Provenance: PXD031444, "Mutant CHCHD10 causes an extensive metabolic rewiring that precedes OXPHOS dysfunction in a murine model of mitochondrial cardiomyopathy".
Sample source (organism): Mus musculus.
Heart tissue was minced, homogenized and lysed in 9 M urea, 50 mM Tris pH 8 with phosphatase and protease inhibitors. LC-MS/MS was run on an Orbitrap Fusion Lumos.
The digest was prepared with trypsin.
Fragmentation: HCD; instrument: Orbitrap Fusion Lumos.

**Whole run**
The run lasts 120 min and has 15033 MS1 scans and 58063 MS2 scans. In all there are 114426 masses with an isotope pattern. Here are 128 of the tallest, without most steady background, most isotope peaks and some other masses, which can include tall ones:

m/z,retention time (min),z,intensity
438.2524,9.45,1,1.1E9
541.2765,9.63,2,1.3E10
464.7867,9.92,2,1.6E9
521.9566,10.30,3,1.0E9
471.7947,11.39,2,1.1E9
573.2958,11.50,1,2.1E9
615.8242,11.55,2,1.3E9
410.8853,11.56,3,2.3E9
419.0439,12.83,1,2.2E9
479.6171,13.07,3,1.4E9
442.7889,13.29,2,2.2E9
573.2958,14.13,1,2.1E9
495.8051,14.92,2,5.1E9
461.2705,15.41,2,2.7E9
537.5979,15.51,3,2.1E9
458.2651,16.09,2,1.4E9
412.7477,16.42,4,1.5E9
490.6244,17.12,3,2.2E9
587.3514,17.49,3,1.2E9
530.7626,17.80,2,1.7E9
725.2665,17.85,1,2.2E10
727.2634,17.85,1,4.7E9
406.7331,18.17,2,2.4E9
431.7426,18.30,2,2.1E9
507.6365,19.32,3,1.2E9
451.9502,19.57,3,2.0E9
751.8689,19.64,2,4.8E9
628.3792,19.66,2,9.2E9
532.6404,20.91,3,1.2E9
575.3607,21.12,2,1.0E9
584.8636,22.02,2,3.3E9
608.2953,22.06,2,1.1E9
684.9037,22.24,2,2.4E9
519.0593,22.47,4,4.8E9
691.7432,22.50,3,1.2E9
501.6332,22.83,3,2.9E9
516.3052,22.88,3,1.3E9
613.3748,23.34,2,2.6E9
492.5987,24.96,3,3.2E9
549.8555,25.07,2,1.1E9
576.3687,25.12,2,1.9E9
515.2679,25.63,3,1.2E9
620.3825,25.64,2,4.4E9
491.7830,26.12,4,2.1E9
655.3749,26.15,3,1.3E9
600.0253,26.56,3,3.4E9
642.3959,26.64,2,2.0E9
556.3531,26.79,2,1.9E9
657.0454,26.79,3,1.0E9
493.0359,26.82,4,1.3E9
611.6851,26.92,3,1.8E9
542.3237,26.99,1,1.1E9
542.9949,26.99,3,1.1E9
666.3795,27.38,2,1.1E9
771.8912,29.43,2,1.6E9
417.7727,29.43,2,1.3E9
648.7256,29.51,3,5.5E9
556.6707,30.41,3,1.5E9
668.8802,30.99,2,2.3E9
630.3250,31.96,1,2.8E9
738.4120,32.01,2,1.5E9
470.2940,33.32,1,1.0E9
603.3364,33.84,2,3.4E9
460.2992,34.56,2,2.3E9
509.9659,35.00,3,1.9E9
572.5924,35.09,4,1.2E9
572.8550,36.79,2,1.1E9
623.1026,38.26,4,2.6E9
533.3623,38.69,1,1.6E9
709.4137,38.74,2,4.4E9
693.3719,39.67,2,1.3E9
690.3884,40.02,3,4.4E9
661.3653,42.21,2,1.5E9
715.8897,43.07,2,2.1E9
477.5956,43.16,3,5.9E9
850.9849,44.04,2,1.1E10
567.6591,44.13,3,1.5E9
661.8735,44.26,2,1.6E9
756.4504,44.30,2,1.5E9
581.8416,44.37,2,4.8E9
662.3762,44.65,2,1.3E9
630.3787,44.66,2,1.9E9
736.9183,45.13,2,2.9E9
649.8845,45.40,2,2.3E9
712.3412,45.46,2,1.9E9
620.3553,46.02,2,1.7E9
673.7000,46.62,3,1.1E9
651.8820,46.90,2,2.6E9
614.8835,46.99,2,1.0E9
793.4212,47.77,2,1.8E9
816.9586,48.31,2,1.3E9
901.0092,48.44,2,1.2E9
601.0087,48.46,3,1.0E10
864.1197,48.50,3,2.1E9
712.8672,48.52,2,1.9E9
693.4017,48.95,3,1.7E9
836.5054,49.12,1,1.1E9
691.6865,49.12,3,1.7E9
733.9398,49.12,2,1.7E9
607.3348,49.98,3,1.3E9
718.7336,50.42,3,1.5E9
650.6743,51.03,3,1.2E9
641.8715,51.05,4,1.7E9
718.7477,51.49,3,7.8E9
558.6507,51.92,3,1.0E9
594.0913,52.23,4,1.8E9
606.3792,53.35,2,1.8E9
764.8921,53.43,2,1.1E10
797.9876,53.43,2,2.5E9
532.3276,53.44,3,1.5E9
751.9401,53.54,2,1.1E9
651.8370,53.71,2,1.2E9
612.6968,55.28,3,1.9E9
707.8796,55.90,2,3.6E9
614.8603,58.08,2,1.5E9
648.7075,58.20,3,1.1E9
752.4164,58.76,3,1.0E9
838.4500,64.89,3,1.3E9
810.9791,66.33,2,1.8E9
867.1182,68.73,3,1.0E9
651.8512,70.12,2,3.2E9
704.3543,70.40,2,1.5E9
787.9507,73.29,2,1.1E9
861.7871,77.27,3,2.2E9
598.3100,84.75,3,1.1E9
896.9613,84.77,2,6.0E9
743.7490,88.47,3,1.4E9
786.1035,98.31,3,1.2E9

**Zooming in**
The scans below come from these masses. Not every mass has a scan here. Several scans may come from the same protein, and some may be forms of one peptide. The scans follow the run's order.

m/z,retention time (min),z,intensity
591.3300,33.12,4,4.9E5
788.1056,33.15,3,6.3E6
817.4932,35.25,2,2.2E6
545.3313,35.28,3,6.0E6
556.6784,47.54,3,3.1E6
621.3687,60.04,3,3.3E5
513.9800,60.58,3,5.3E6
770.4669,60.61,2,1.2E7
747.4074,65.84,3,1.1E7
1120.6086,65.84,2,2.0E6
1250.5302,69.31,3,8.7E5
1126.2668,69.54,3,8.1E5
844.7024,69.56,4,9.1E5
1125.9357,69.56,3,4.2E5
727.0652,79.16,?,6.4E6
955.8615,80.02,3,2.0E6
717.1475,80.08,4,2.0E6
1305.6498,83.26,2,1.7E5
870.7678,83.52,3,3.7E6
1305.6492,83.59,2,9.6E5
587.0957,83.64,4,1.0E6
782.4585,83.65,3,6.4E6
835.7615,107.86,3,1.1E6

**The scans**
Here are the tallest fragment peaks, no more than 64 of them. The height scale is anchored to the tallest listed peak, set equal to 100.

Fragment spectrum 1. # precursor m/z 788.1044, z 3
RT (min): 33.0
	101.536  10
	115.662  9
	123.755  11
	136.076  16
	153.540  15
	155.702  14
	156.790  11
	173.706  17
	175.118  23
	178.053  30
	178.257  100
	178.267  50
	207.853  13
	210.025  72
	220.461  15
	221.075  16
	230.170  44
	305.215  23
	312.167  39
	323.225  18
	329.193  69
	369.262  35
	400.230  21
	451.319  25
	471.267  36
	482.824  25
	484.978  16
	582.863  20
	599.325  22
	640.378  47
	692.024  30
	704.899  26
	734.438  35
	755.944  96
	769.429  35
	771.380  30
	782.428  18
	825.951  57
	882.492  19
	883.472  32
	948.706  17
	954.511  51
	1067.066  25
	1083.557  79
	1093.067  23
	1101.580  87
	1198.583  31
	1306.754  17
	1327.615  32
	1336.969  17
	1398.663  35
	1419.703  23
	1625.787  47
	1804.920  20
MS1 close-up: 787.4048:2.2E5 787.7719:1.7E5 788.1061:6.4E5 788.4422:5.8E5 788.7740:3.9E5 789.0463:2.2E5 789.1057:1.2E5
Top hit: [TMTpro]-K[TMTpro]VQAEDEANGLQAAPGR
Reliability: 99%
Protein: CAP-Gly domain-containing linker protein 1 (Clip1, Q922J3)
Matched peaks:
y1 175.118
y3 329.193
y4 400.230
y5 471.267
y6 599.325
y8 769.429
y9 883.472
y10 954.511
y11 1083.557
y12 1198.583
y13 1327.615
y14 1398.663
y16 1625.787
b1 2+ 369.262
b3 2+ 482.824
b5 2+ 582.863
b6 2+ 640.378
b7 2+ 704.899
b10 2+ 825.951
b11 2+ 882.492
y3-NH3 312.167
precursor-NH3 3+ 782.428
tag ion 305.215

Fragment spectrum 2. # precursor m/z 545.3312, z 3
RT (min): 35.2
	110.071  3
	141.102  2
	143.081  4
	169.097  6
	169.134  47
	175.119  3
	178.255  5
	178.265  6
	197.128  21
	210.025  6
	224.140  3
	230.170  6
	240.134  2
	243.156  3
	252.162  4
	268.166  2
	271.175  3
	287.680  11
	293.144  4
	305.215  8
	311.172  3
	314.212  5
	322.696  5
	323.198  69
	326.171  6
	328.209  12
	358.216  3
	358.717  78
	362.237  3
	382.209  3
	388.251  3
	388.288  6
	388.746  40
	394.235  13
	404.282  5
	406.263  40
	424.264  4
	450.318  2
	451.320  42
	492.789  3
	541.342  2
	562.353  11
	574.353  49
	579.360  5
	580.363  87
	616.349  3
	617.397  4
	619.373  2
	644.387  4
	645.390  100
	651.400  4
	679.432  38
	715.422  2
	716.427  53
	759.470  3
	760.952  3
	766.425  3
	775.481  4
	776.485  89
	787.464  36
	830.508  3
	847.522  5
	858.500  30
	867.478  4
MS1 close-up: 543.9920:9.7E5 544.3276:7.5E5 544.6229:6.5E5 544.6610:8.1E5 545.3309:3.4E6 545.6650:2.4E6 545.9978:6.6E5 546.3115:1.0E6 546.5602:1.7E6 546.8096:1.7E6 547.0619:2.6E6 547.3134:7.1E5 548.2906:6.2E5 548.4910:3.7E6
Top hit: [TMTpro]-TPAAAAAPVEK[TMTpro]
Reliability: 99%
Protein: CAP-Gly domain-containing linker protein 1 (Clip1, Q922J3)
Matched peaks:
y1 451.320
y2 580.363
y3 679.432
y4 776.485
y4 2+ 388.746
y5 847.522
y5 2+ 424.264
b1 406.263
b3 574.353
b4 645.390
b5 716.427
b6 787.464
b7 858.500
y2-H2O 562.353
a4 617.397
a6 759.470
a7 830.508
int PA-CO 141.102
int AA 143.081
int PA 169.097
int PV-CO 169.134
int PV 197.128
int PAA 240.134
int APV 268.166
int PAAA 311.172
int PVE 326.171
int PAAAA 382.209
tag ion 305.215

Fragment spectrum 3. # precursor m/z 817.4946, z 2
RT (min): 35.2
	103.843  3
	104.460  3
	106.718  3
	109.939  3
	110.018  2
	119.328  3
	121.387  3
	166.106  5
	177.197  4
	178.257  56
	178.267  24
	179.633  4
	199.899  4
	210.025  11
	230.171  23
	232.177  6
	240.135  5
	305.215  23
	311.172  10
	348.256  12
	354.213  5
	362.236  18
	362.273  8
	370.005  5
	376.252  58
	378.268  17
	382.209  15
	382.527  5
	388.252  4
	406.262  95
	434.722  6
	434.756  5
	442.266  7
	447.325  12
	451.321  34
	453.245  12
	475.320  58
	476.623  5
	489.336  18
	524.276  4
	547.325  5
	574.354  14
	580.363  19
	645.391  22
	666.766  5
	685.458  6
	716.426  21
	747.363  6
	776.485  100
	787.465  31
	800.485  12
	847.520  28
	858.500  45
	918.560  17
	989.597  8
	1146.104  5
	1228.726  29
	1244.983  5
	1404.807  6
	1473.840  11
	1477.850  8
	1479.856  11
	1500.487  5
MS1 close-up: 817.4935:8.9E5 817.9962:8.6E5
The same neutral mass as scan 2, at another charge and at about the same time. Shared peaks include scan 2's b4, b5, b6, b7, y1, y2, y4 and y5.
Top hit: [TMTpro]-TPAAAAAPVEK[TMTpro]
Reliability: 99%
Protein: CAP-Gly domain-containing linker protein 1 (Clip1, Q922J3)
Matched peaks:
y1 451.321
y2 580.363
y4 776.485
y5 847.520
y6 918.560
y7 989.597
y10 1228.726
b1 406.262
b3 574.354
b4 645.391
b5 716.426
b6 787.465
b7 858.500
a1 378.268
a2 475.320
int PAA 240.135
int PAAA 311.172
int PAAAA 382.209
int PAAAAA 453.245
tag ion 305.215

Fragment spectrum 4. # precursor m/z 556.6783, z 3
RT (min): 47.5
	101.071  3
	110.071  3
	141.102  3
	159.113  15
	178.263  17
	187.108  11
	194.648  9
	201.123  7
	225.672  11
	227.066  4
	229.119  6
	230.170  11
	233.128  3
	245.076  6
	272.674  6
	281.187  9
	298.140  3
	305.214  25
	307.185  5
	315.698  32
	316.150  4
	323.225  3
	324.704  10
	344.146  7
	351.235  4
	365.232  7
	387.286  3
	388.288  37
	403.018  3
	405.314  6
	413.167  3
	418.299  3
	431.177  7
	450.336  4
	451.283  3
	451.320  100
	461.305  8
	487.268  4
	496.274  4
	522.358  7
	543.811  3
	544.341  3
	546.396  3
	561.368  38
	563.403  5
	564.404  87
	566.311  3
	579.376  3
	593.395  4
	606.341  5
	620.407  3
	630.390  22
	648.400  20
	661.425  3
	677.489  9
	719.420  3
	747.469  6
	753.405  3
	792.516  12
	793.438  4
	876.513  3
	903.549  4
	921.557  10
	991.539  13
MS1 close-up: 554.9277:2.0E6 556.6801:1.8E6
Top hit: K[TMTpro]QSVEDILK[TMTpro]
Reliability: 95%
Protein: Phosphoglucomutase-1 (Pgm1, Q9D0F9)
Matched peaks:
y1 451.320
y2 564.404
y3 677.489
y4 792.516
y5 921.557
b2 561.368
b2 2+ 281.187
b3 648.400
b3 2+ 324.704
b4 747.469
b5 876.513
b6 991.539
b6 2+ 496.274
y2-H2O 546.396
y5-H2O 903.549
b2-NH3 544.341
b2-NH3 2+ 272.674
b3-H2O 630.390
b3-H2O 2+ 315.698
b4-H2O 2+ 365.232
b6-H2O 2+ 487.268
b7-H2O 2+ 543.811
a1 405.314
a3 620.407
int SV-CO 159.113
int SV 187.108
int VE-CO 201.123
int ED-H2O 227.066
int VE 229.119
int ED 245.076
int SVE-H2O 298.140
int SVE 316.150
int VED 344.146
int SVED 431.177
imm Q 101.071
tag ion 305.214

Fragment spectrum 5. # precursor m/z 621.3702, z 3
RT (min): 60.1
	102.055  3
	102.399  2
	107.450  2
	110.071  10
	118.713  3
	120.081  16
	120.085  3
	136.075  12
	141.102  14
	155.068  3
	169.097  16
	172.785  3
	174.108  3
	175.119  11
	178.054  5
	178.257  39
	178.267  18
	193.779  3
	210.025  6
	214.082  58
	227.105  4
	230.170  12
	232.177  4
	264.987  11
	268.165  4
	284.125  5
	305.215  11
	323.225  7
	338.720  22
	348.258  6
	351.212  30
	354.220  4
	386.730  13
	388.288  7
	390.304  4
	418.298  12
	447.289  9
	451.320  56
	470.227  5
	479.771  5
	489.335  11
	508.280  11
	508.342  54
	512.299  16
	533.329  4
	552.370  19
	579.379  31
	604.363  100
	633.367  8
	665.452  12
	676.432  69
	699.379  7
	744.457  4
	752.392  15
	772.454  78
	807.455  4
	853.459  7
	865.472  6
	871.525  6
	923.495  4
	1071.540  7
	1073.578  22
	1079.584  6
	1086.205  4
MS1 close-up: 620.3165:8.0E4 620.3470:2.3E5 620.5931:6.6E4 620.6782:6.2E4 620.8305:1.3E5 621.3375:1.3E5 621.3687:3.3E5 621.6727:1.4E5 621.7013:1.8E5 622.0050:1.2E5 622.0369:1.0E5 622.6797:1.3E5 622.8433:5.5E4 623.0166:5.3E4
Top hit: [TMTpro]-LADPAVSDLPAGK[TMTpro]
Reliability: 99%
Protein: Zinc finger protein 346 (Znf346, Q9R0B7)
Matched peaks:
y1 451.320
y2 508.342
y3 579.379
y4 676.432
y4 2+ 338.720
b1 418.298
b2 489.335
b3 604.363
b5 772.454
b6 871.525
b8 1073.578
a1 390.304
a5 744.457
int PA-CO 141.102
int PA 169.097
int PAV 268.165
int ADP 284.125
int PAVSD 470.227
tag ion 305.215

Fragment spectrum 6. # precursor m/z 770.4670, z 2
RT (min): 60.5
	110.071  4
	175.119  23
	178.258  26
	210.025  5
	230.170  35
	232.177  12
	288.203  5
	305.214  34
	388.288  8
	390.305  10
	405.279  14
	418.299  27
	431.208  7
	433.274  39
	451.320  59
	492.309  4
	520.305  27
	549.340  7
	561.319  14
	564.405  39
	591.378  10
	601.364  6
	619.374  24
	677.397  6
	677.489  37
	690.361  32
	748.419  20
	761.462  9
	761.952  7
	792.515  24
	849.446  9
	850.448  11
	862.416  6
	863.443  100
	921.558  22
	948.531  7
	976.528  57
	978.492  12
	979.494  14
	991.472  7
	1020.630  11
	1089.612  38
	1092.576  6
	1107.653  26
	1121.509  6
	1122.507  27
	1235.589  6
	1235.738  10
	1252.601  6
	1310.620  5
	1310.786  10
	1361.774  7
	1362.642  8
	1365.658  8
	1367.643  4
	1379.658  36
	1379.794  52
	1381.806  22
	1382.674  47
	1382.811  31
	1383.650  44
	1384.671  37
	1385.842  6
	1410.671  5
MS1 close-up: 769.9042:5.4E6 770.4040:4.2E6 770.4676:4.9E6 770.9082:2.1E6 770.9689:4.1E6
Compared with scan 4, the neutral mass is about 128.09 Da lighter. The peaks in common include that scan's y1, y2, y3, y4 and y5. Shifted by that mass: that scan's b2 to 433.274 (b1 here), b3 to 520.305 (b2 here), b4 to 619.374 (b3 here), b5 to 748.419 (b4 here), b6 to 863.443 (b5 here).
Top hit: [TMTpro]-QSVEDILK[TMTpro]
Reliability: 99%
Protein: Phosphoglucomutase-1 (Pgm1, Q9D0F9)
Matched peaks:
y1 451.320
y2 564.405
y3 677.489
y4 792.515
y5 921.558
y6 1020.630
y7 1107.653
b1 433.274
b2 520.305
b3 619.374
b4 748.419
b5 863.443
b6 976.528
b7 1089.612
b3-H2O 601.364
a1 405.279
a2 492.309
a3 591.378
a6 948.531
precursor-H2O 2+ 761.462
precursor-NH3 2+ 761.952
tag ion 305.214
Likely interfering peptide: [TMTpro]-LMQGDEIC[Carbamidomethyl]LR (2+, m/z 769.90): y1 175.119, y2 288.203, b2 549.340, y4 561.319, b3 677.397, y5 690.361, b5 849.446, b6 978.492, y9 1121.509

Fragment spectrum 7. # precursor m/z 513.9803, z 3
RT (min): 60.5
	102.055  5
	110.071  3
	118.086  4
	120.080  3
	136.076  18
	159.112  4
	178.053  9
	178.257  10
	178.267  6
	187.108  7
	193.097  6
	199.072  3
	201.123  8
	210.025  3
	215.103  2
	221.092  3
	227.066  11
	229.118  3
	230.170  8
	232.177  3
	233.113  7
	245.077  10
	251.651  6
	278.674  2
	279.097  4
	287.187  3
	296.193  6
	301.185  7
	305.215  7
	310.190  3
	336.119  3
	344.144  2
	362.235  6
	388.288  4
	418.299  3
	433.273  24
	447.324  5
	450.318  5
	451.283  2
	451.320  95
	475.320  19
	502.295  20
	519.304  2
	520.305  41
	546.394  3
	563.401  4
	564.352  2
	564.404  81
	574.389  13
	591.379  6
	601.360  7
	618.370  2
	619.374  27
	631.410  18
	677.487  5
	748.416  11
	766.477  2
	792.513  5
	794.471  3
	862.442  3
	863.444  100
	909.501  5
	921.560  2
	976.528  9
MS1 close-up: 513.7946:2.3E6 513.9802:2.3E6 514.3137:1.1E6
Same neutral mass as scan 6, in a different charge state and at about the same time. The peaks in common include scan 6's b4, b5, b6, y1, y2, y3, y4 and y5.
Top hit: [TMTpro]-QSVEDILK[TMTpro]
Reliability: 99%
Protein: Phosphoglucomutase-1 (Pgm1, Q9D0F9)
Matched peaks:
y1 451.320
y2 564.404
y3 677.487
y4 792.513
y5 921.560
b1 433.273
b2 520.305
b3 619.374
b4 748.416
b5 863.444
b6 976.528
y2-H2O 546.394
b2-H2O 502.295
b3-H2O 601.360
a3 591.379
int SV-CO 159.112
int SV 187.108
int VE-CO 201.123
int ED-H2O 227.066
int VE 229.118
int ED 245.077
int VED 344.144
imm E 102.055
tag ion 305.215

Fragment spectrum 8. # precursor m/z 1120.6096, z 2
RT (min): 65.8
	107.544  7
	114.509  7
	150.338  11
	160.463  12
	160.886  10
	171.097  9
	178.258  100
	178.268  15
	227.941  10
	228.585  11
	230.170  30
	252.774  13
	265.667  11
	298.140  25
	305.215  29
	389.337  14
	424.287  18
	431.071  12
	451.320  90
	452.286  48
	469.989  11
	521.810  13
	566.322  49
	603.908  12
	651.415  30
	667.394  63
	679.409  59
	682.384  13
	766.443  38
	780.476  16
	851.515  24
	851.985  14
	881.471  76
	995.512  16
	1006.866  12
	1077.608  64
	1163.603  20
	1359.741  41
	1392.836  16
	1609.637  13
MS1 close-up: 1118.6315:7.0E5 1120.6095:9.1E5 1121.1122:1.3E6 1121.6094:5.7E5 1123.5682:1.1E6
Top hit: [TMTpro]-FNISN[Deamidated]GGPAPEAITDK[TMTpro]
Reliability: 99%
Protein: Phosphoglucomutase-1 (Pgm1, Q9D0F9)
Matched peaks:
y1 451.320
y3 667.394
y4 780.476
y5 851.515
y7 1077.608
y11 1359.741
b1 452.286
b2 566.322
b3 679.409
b4 766.443
b5 881.471
b7 995.512
b9 1163.603
a1 424.287
a3 651.415
int APE 298.140
tag ion 305.215

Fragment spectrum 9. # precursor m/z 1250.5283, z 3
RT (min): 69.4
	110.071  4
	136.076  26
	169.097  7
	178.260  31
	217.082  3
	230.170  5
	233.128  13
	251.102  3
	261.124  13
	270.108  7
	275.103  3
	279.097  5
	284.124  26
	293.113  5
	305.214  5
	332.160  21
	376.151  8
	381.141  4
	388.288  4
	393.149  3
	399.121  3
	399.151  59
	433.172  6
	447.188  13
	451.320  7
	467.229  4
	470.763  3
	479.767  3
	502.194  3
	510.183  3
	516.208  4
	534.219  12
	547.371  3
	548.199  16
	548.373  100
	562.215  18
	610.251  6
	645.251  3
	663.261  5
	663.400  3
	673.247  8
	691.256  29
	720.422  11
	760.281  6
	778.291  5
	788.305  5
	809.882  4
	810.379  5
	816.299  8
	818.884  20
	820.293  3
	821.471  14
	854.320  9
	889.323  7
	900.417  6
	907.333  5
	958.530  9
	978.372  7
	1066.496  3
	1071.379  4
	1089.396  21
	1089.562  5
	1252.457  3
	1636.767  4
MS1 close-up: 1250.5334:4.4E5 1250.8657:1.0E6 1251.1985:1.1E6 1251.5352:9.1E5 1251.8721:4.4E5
Top hit: [Acetyl]-SYPADDYESEAAYDPYAYPGDYDMHTGDPK[TMTpro]
Reliability: 90%
Protein: Eukaryotic translation initiation factor 3 subunit L (Eif3l, Q8QZY1)
Matched peaks:
y1 451.320
y2 548.373
y3 663.400
y4 720.422
y5 821.471
y6 958.530
y6 2+ 479.767
y7 1089.562
y12 1636.767
y12 2+ 818.884
y13 2+ 900.417
b2 293.113
b6 691.256
b7 854.320
y6-H2O 2+ 470.763
y12-H2O 2+ 809.882
b2-H2O 275.103
b6-H2O 673.247
b11-H2O 1252.457
a6 663.261
int PA 169.097
int ES 217.082
int YP-CO 233.128
int DY-CO 251.102
int YP 261.124
int PGD 270.108
int DY 279.097
int PAD 284.124
int YPA 332.160
int YDP 376.151
int PADD 399.151
int YPGD 433.172
int YPAD 447.188
int PGDYD 548.199
int PADDY 562.215
imm H 110.071
imm Y 136.076
tag ion 305.214
y12-H2O 2+ isotope 810.379

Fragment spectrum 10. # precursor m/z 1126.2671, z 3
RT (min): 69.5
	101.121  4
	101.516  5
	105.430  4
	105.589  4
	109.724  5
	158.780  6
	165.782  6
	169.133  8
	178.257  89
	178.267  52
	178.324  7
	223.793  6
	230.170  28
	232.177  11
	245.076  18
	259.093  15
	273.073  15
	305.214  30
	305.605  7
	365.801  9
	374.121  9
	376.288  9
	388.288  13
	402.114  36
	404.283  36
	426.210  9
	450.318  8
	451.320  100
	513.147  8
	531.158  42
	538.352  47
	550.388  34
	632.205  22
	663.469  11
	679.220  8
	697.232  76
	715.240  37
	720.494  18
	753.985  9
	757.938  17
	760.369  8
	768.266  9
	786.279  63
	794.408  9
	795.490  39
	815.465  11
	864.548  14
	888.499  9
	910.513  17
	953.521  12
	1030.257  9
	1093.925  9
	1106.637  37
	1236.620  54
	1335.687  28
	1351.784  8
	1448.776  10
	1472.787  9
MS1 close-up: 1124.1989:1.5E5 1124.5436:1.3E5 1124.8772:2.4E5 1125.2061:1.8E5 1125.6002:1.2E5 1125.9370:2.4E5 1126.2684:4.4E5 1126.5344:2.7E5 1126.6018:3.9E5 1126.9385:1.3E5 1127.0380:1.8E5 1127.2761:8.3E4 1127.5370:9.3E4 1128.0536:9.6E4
Top hit: [TMTpro]-VYTVEK[TMTpro]ADNFEYSDPVDGSISK[TMTpro] at M+1
Reliability: 90%
Protein: Phosphoglucomutase-1 (Pgm1, Q9D0F9)
Matched peaks:
y1 451.320
y2 538.352
y5 795.490
y6 910.513
y8 1106.637
b1 404.283
b8 2+ 757.938
b10 2+ 888.499
a1 376.288
tag ion 305.214

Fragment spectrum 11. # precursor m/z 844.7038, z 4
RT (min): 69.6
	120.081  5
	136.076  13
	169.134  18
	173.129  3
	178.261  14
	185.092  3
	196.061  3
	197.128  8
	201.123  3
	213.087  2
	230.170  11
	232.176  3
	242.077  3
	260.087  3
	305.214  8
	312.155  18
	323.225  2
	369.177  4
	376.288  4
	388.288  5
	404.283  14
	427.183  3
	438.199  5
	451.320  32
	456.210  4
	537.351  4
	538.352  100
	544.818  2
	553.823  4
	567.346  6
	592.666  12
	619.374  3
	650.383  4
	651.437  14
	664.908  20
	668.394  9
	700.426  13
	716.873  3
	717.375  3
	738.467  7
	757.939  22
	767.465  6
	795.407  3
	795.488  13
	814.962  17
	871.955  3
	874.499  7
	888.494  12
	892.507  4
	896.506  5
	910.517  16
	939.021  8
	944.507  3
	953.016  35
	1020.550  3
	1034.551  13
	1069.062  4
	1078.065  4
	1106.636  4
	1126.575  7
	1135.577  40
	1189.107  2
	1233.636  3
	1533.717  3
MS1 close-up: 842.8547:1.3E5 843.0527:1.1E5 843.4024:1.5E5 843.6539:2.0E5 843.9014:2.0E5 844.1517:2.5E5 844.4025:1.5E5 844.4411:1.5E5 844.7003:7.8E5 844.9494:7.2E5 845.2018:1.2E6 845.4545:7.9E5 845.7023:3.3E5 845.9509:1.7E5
Top hit: [TMTpro]-VYTVEK[TMTpro]ADNFEYSDPVDGSISK[TMTpro]
Reliability: 99%
Protein: Phosphoglucomutase-1 (Pgm1, Q9D0F9)
Matched peaks:
y1 451.320
y2 538.352
y3 651.437
y4 738.467
y5 795.488
y6 910.517
y8 1106.636
y8 2+ 553.823
b1 404.283
b2 567.346
b3 668.394
b4 767.465
b5 896.506
b6 2+ 664.908
b7 2+ 700.426
b8 2+ 757.939
b9 2+ 814.962
b10 2+ 888.494
b11 2+ 953.016
b12 2+ 1034.551
b13 2+ 1078.065
b14 2+ 1135.577
b16 2+ 1233.636
y6-H2O 892.507
y8-H2O 2+ 544.818
b3-H2O 650.383
b11-NH3 2+ 944.507
b13-H2O 2+ 1069.062
b14-H2O 2+ 1126.575
a1 376.288
int PV-CO 169.134
int TV-CO 173.129
int DP-CO 185.092
int PV 197.128
int TV 201.123
int DP 213.087
int DGS-H2O 242.077
int DGS 260.087
int DPV 312.155
int PVDG 369.177
int DPVD 427.183
int PVDGS 456.210
int K[TMTpro]AD 619.374
imm F 120.081
imm Y 136.076
tag ion 305.214

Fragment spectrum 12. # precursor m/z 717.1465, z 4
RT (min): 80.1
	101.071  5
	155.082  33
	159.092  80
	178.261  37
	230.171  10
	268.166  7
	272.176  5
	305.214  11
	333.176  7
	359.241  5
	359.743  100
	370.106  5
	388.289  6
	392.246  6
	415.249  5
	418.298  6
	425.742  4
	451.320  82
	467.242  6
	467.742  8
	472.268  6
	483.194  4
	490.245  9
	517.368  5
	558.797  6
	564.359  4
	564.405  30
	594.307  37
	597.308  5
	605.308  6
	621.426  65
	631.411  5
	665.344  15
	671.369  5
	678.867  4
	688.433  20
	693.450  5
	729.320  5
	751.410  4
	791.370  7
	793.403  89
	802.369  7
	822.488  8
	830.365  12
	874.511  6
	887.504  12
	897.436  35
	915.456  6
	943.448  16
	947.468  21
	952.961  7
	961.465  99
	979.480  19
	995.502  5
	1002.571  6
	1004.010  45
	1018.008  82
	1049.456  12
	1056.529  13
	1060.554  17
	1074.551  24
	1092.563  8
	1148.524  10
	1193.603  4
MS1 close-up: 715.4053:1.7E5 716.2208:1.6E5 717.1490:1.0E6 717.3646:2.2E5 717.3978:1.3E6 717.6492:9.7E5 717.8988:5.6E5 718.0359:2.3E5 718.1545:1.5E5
Top hit: [TMTpro]-SSDAQWLTAEERDQLIPGLK[TMTpro]
Reliability: 99%
Protein: Pterin-4-alpha-carbinolamine dehydratase 2 (Pcbd2, Q9CZL5)
Matched peaks:
y1 451.320
y2 564.405
y3 621.426
y4 2+ 359.743
y13 2+ 887.504
b1 392.246
b3 594.307
b4 665.344
b5 793.403
b6 979.480
b7 1092.563
b8 1193.603
b13 2+ 897.436
b14 2+ 961.465
b15 2+ 1018.008
b16 2+ 1074.551
int PG 155.082
int IPG 268.166
imm Q 101.071
imm W 159.092
tag ion 305.214

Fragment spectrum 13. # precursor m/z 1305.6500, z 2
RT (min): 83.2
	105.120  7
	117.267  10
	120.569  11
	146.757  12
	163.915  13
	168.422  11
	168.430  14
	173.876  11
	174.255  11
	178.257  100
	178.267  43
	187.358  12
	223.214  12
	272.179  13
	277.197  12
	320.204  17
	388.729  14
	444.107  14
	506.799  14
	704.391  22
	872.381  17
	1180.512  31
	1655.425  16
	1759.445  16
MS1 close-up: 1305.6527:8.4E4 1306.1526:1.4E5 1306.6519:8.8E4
Top hit: [TMTpro]-LDGNPLTQSSLPPDMYEC[Carbamidomethyl]LR
Reliability: 60%
Protein: Lumican (Lum, P51885), if the peptide is right
Matched peaks:
y9 1180.512
b4 704.391

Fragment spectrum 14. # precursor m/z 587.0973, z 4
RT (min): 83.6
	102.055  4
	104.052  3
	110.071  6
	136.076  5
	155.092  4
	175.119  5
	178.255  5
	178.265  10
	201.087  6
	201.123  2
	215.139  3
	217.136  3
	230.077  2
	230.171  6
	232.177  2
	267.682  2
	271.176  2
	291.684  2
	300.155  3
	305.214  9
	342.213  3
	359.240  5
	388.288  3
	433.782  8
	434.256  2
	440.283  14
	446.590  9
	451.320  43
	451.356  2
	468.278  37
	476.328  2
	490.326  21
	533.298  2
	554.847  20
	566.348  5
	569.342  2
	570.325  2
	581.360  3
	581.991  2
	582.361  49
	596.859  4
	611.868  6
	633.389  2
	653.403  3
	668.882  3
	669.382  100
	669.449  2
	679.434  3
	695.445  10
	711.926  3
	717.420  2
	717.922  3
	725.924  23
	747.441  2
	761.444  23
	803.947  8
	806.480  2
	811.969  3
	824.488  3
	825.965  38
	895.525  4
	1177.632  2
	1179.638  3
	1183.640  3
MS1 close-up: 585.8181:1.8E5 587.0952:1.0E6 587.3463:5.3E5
Top hit: [TMTpro]-EK[TMTpro]LENDIAEIMK[TMTpro]
Reliability: 99%
Protein: CAP-Gly domain-containing linker protein 1 (Clip1, Q922J3)
Matched peaks:
y1 451.320
y2 582.361
y2 2+ 291.684
y3 695.445
y4 824.488
y5 895.525
b1 434.256
b2 2+ 433.782
b3 2+ 490.326
b4 2+ 554.847
b5 2+ 611.868
b6 2+ 669.382
b7 2+ 725.924
b8 2+ 761.444
b9 2+ 825.965
y4-H2O 806.480
int AE 201.087
int ND 230.077
int DIA 300.155
imm E 102.055
imm M 104.052
tag ion 305.214

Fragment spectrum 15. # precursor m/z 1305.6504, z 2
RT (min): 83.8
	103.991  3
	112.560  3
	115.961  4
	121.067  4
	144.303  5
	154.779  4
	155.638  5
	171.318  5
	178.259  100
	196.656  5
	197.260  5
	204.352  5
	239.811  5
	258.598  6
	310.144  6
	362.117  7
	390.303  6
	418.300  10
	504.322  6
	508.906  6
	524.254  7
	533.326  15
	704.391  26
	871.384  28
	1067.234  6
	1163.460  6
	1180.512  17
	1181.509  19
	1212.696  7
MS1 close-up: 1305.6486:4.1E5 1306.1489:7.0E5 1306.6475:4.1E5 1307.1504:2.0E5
Top hit: [TMTpro]-LDGNPLTQSSLPPDMYEC[Carbamidomethyl]LR
Reliability: 90%
Protein: Lumican (Lum, P51885)
Matched peaks:
y6 871.384
y9 1180.512
b1 418.300
b2 533.326
b4 704.391
a1 390.303
y9 isotope 1181.509

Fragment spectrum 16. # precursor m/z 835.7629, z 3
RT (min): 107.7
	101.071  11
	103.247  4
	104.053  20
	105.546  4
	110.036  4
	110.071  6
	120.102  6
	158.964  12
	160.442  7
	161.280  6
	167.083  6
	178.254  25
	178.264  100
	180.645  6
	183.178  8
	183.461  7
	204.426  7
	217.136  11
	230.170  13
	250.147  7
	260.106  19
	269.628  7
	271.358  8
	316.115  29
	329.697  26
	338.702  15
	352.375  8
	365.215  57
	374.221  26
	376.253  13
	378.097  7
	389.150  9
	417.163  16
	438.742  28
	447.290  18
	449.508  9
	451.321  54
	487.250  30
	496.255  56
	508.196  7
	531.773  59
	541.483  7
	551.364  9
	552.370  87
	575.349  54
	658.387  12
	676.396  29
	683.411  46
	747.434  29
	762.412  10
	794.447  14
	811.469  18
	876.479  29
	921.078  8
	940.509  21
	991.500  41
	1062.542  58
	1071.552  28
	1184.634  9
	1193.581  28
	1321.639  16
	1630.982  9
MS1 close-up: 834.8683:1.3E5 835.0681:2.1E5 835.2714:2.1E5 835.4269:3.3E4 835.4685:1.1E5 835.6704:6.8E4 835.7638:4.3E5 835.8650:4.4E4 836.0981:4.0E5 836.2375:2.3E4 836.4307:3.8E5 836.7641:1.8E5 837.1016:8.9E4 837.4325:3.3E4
Top hit: [TMTpro]-AAQTAEDAMQIMEQMTK[TMTpro]
Reliability: 99%
Protein: CAP-Gly domain-containing linker protein 1 (Clip1, Q922J3)
Matched peaks:
y1 451.321
y2 552.370
y3 683.411
y4 811.469
y5 940.509
y6 1071.552
y7 1184.634
b1 376.253
b2 447.290
b3 575.349
b4 676.396
b5 747.434
b6 876.479
b7 991.500
b8 1062.542
b9 1193.581
b10 1321.639
y4-NH3 794.447
b4-H2O 658.387
int MQ 260.106
int AED 316.115
int MEQ 389.150
int TAED 417.163
imm Q 101.071
imm M 104.053

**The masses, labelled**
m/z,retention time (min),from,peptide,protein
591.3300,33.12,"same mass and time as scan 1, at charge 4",[TMTpro]-K[TMTpro]VQAEDEANGLQAAPGR,Clip1
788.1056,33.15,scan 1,[TMTpro]-K[TMTpro]VQAEDEANGLQAAPGR,Clip1
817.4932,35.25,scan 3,[TMTpro]-TPAAAAAPVEK[TMTpro],Clip1
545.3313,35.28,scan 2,[TMTpro]-TPAAAAAPVEK[TMTpro],Clip1
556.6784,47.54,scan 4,K[TMTpro]QSVEDILK[TMTpro],Pgm1
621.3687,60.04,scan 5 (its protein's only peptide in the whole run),[TMTpro]-LADPAVSDLPAGK[TMTpro],Znf346 (rests on one peptide)
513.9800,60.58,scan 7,[TMTpro]-QSVEDILK[TMTpro],Pgm1
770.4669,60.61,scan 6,[TMTpro]-QSVEDILK[TMTpro],Pgm1
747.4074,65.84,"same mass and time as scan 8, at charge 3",[TMTpro]-FNISN[Deamidated]GGPAPEAITDK[TMTpro],Pgm1
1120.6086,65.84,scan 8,[TMTpro]-FNISN[Deamidated]GGPAPEAITDK[TMTpro],Pgm1
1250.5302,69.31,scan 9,[Acetyl]-SYPADDYESEAAYDPYAYPGDYDMHTGDPK[TMTpro],Eif3l
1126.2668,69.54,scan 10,[TMTpro]-VYTVEK[TMTpro]ADNFEYSDPVDGSISK[TMTpro] at M+1,Pgm1
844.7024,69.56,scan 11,[TMTpro]-VYTVEK[TMTpro]ADNFEYSDPVDGSISK[TMTpro],Pgm1
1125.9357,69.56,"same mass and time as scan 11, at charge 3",[TMTpro]-VYTVEK[TMTpro]ADNFEYSDPVDGSISK[TMTpro],Pgm1
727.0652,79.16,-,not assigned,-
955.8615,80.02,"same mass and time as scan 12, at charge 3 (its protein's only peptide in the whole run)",[TMTpro]-SSDAQWLTAEERDQLIPGLK[TMTpro],Pcbd2 (rests on one peptide)
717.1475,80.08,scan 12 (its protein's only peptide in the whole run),[TMTpro]-SSDAQWLTAEERDQLIPGLK[TMTpro],Pcbd2 (rests on one peptide)
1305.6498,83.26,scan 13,[TMTpro]-LDGNPLTQSSLPPDMYEC[Carbamidomethyl]LR (uncertain),"Lum, if the peptide is right"
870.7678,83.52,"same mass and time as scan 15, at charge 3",[TMTpro]-LDGNPLTQSSLPPDMYEC[Carbamidomethyl]LR,Lum
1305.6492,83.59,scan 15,[TMTpro]-LDGNPLTQSSLPPDMYEC[Carbamidomethyl]LR,Lum
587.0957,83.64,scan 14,[TMTpro]-EK[TMTpro]LENDIAEIMK[TMTpro],Clip1
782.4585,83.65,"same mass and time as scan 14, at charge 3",[TMTpro]-EK[TMTpro]LENDIAEIMK[TMTpro],Clip1
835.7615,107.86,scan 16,[TMTpro]-AAQTAEDAMQIMEQMTK[TMTpro],Clip1

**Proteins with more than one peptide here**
- Scans 1, 2, 3, 14 and 16: 4 peptides of CAP-Gly domain-containing linker protein 1 (Clip1, Q922J3). These scans cover residues 25-35, 127-143, 877-888 and 1037-1053 of its 1391 residues.
- Scans 4, 6, 7, 8, 10 and 11: 4 peptides of Phosphoglucomutase-1 (Pgm1, Q9D0F9). These scans cover residues 131-146, 406-414 and 465-486 of its 562 residues.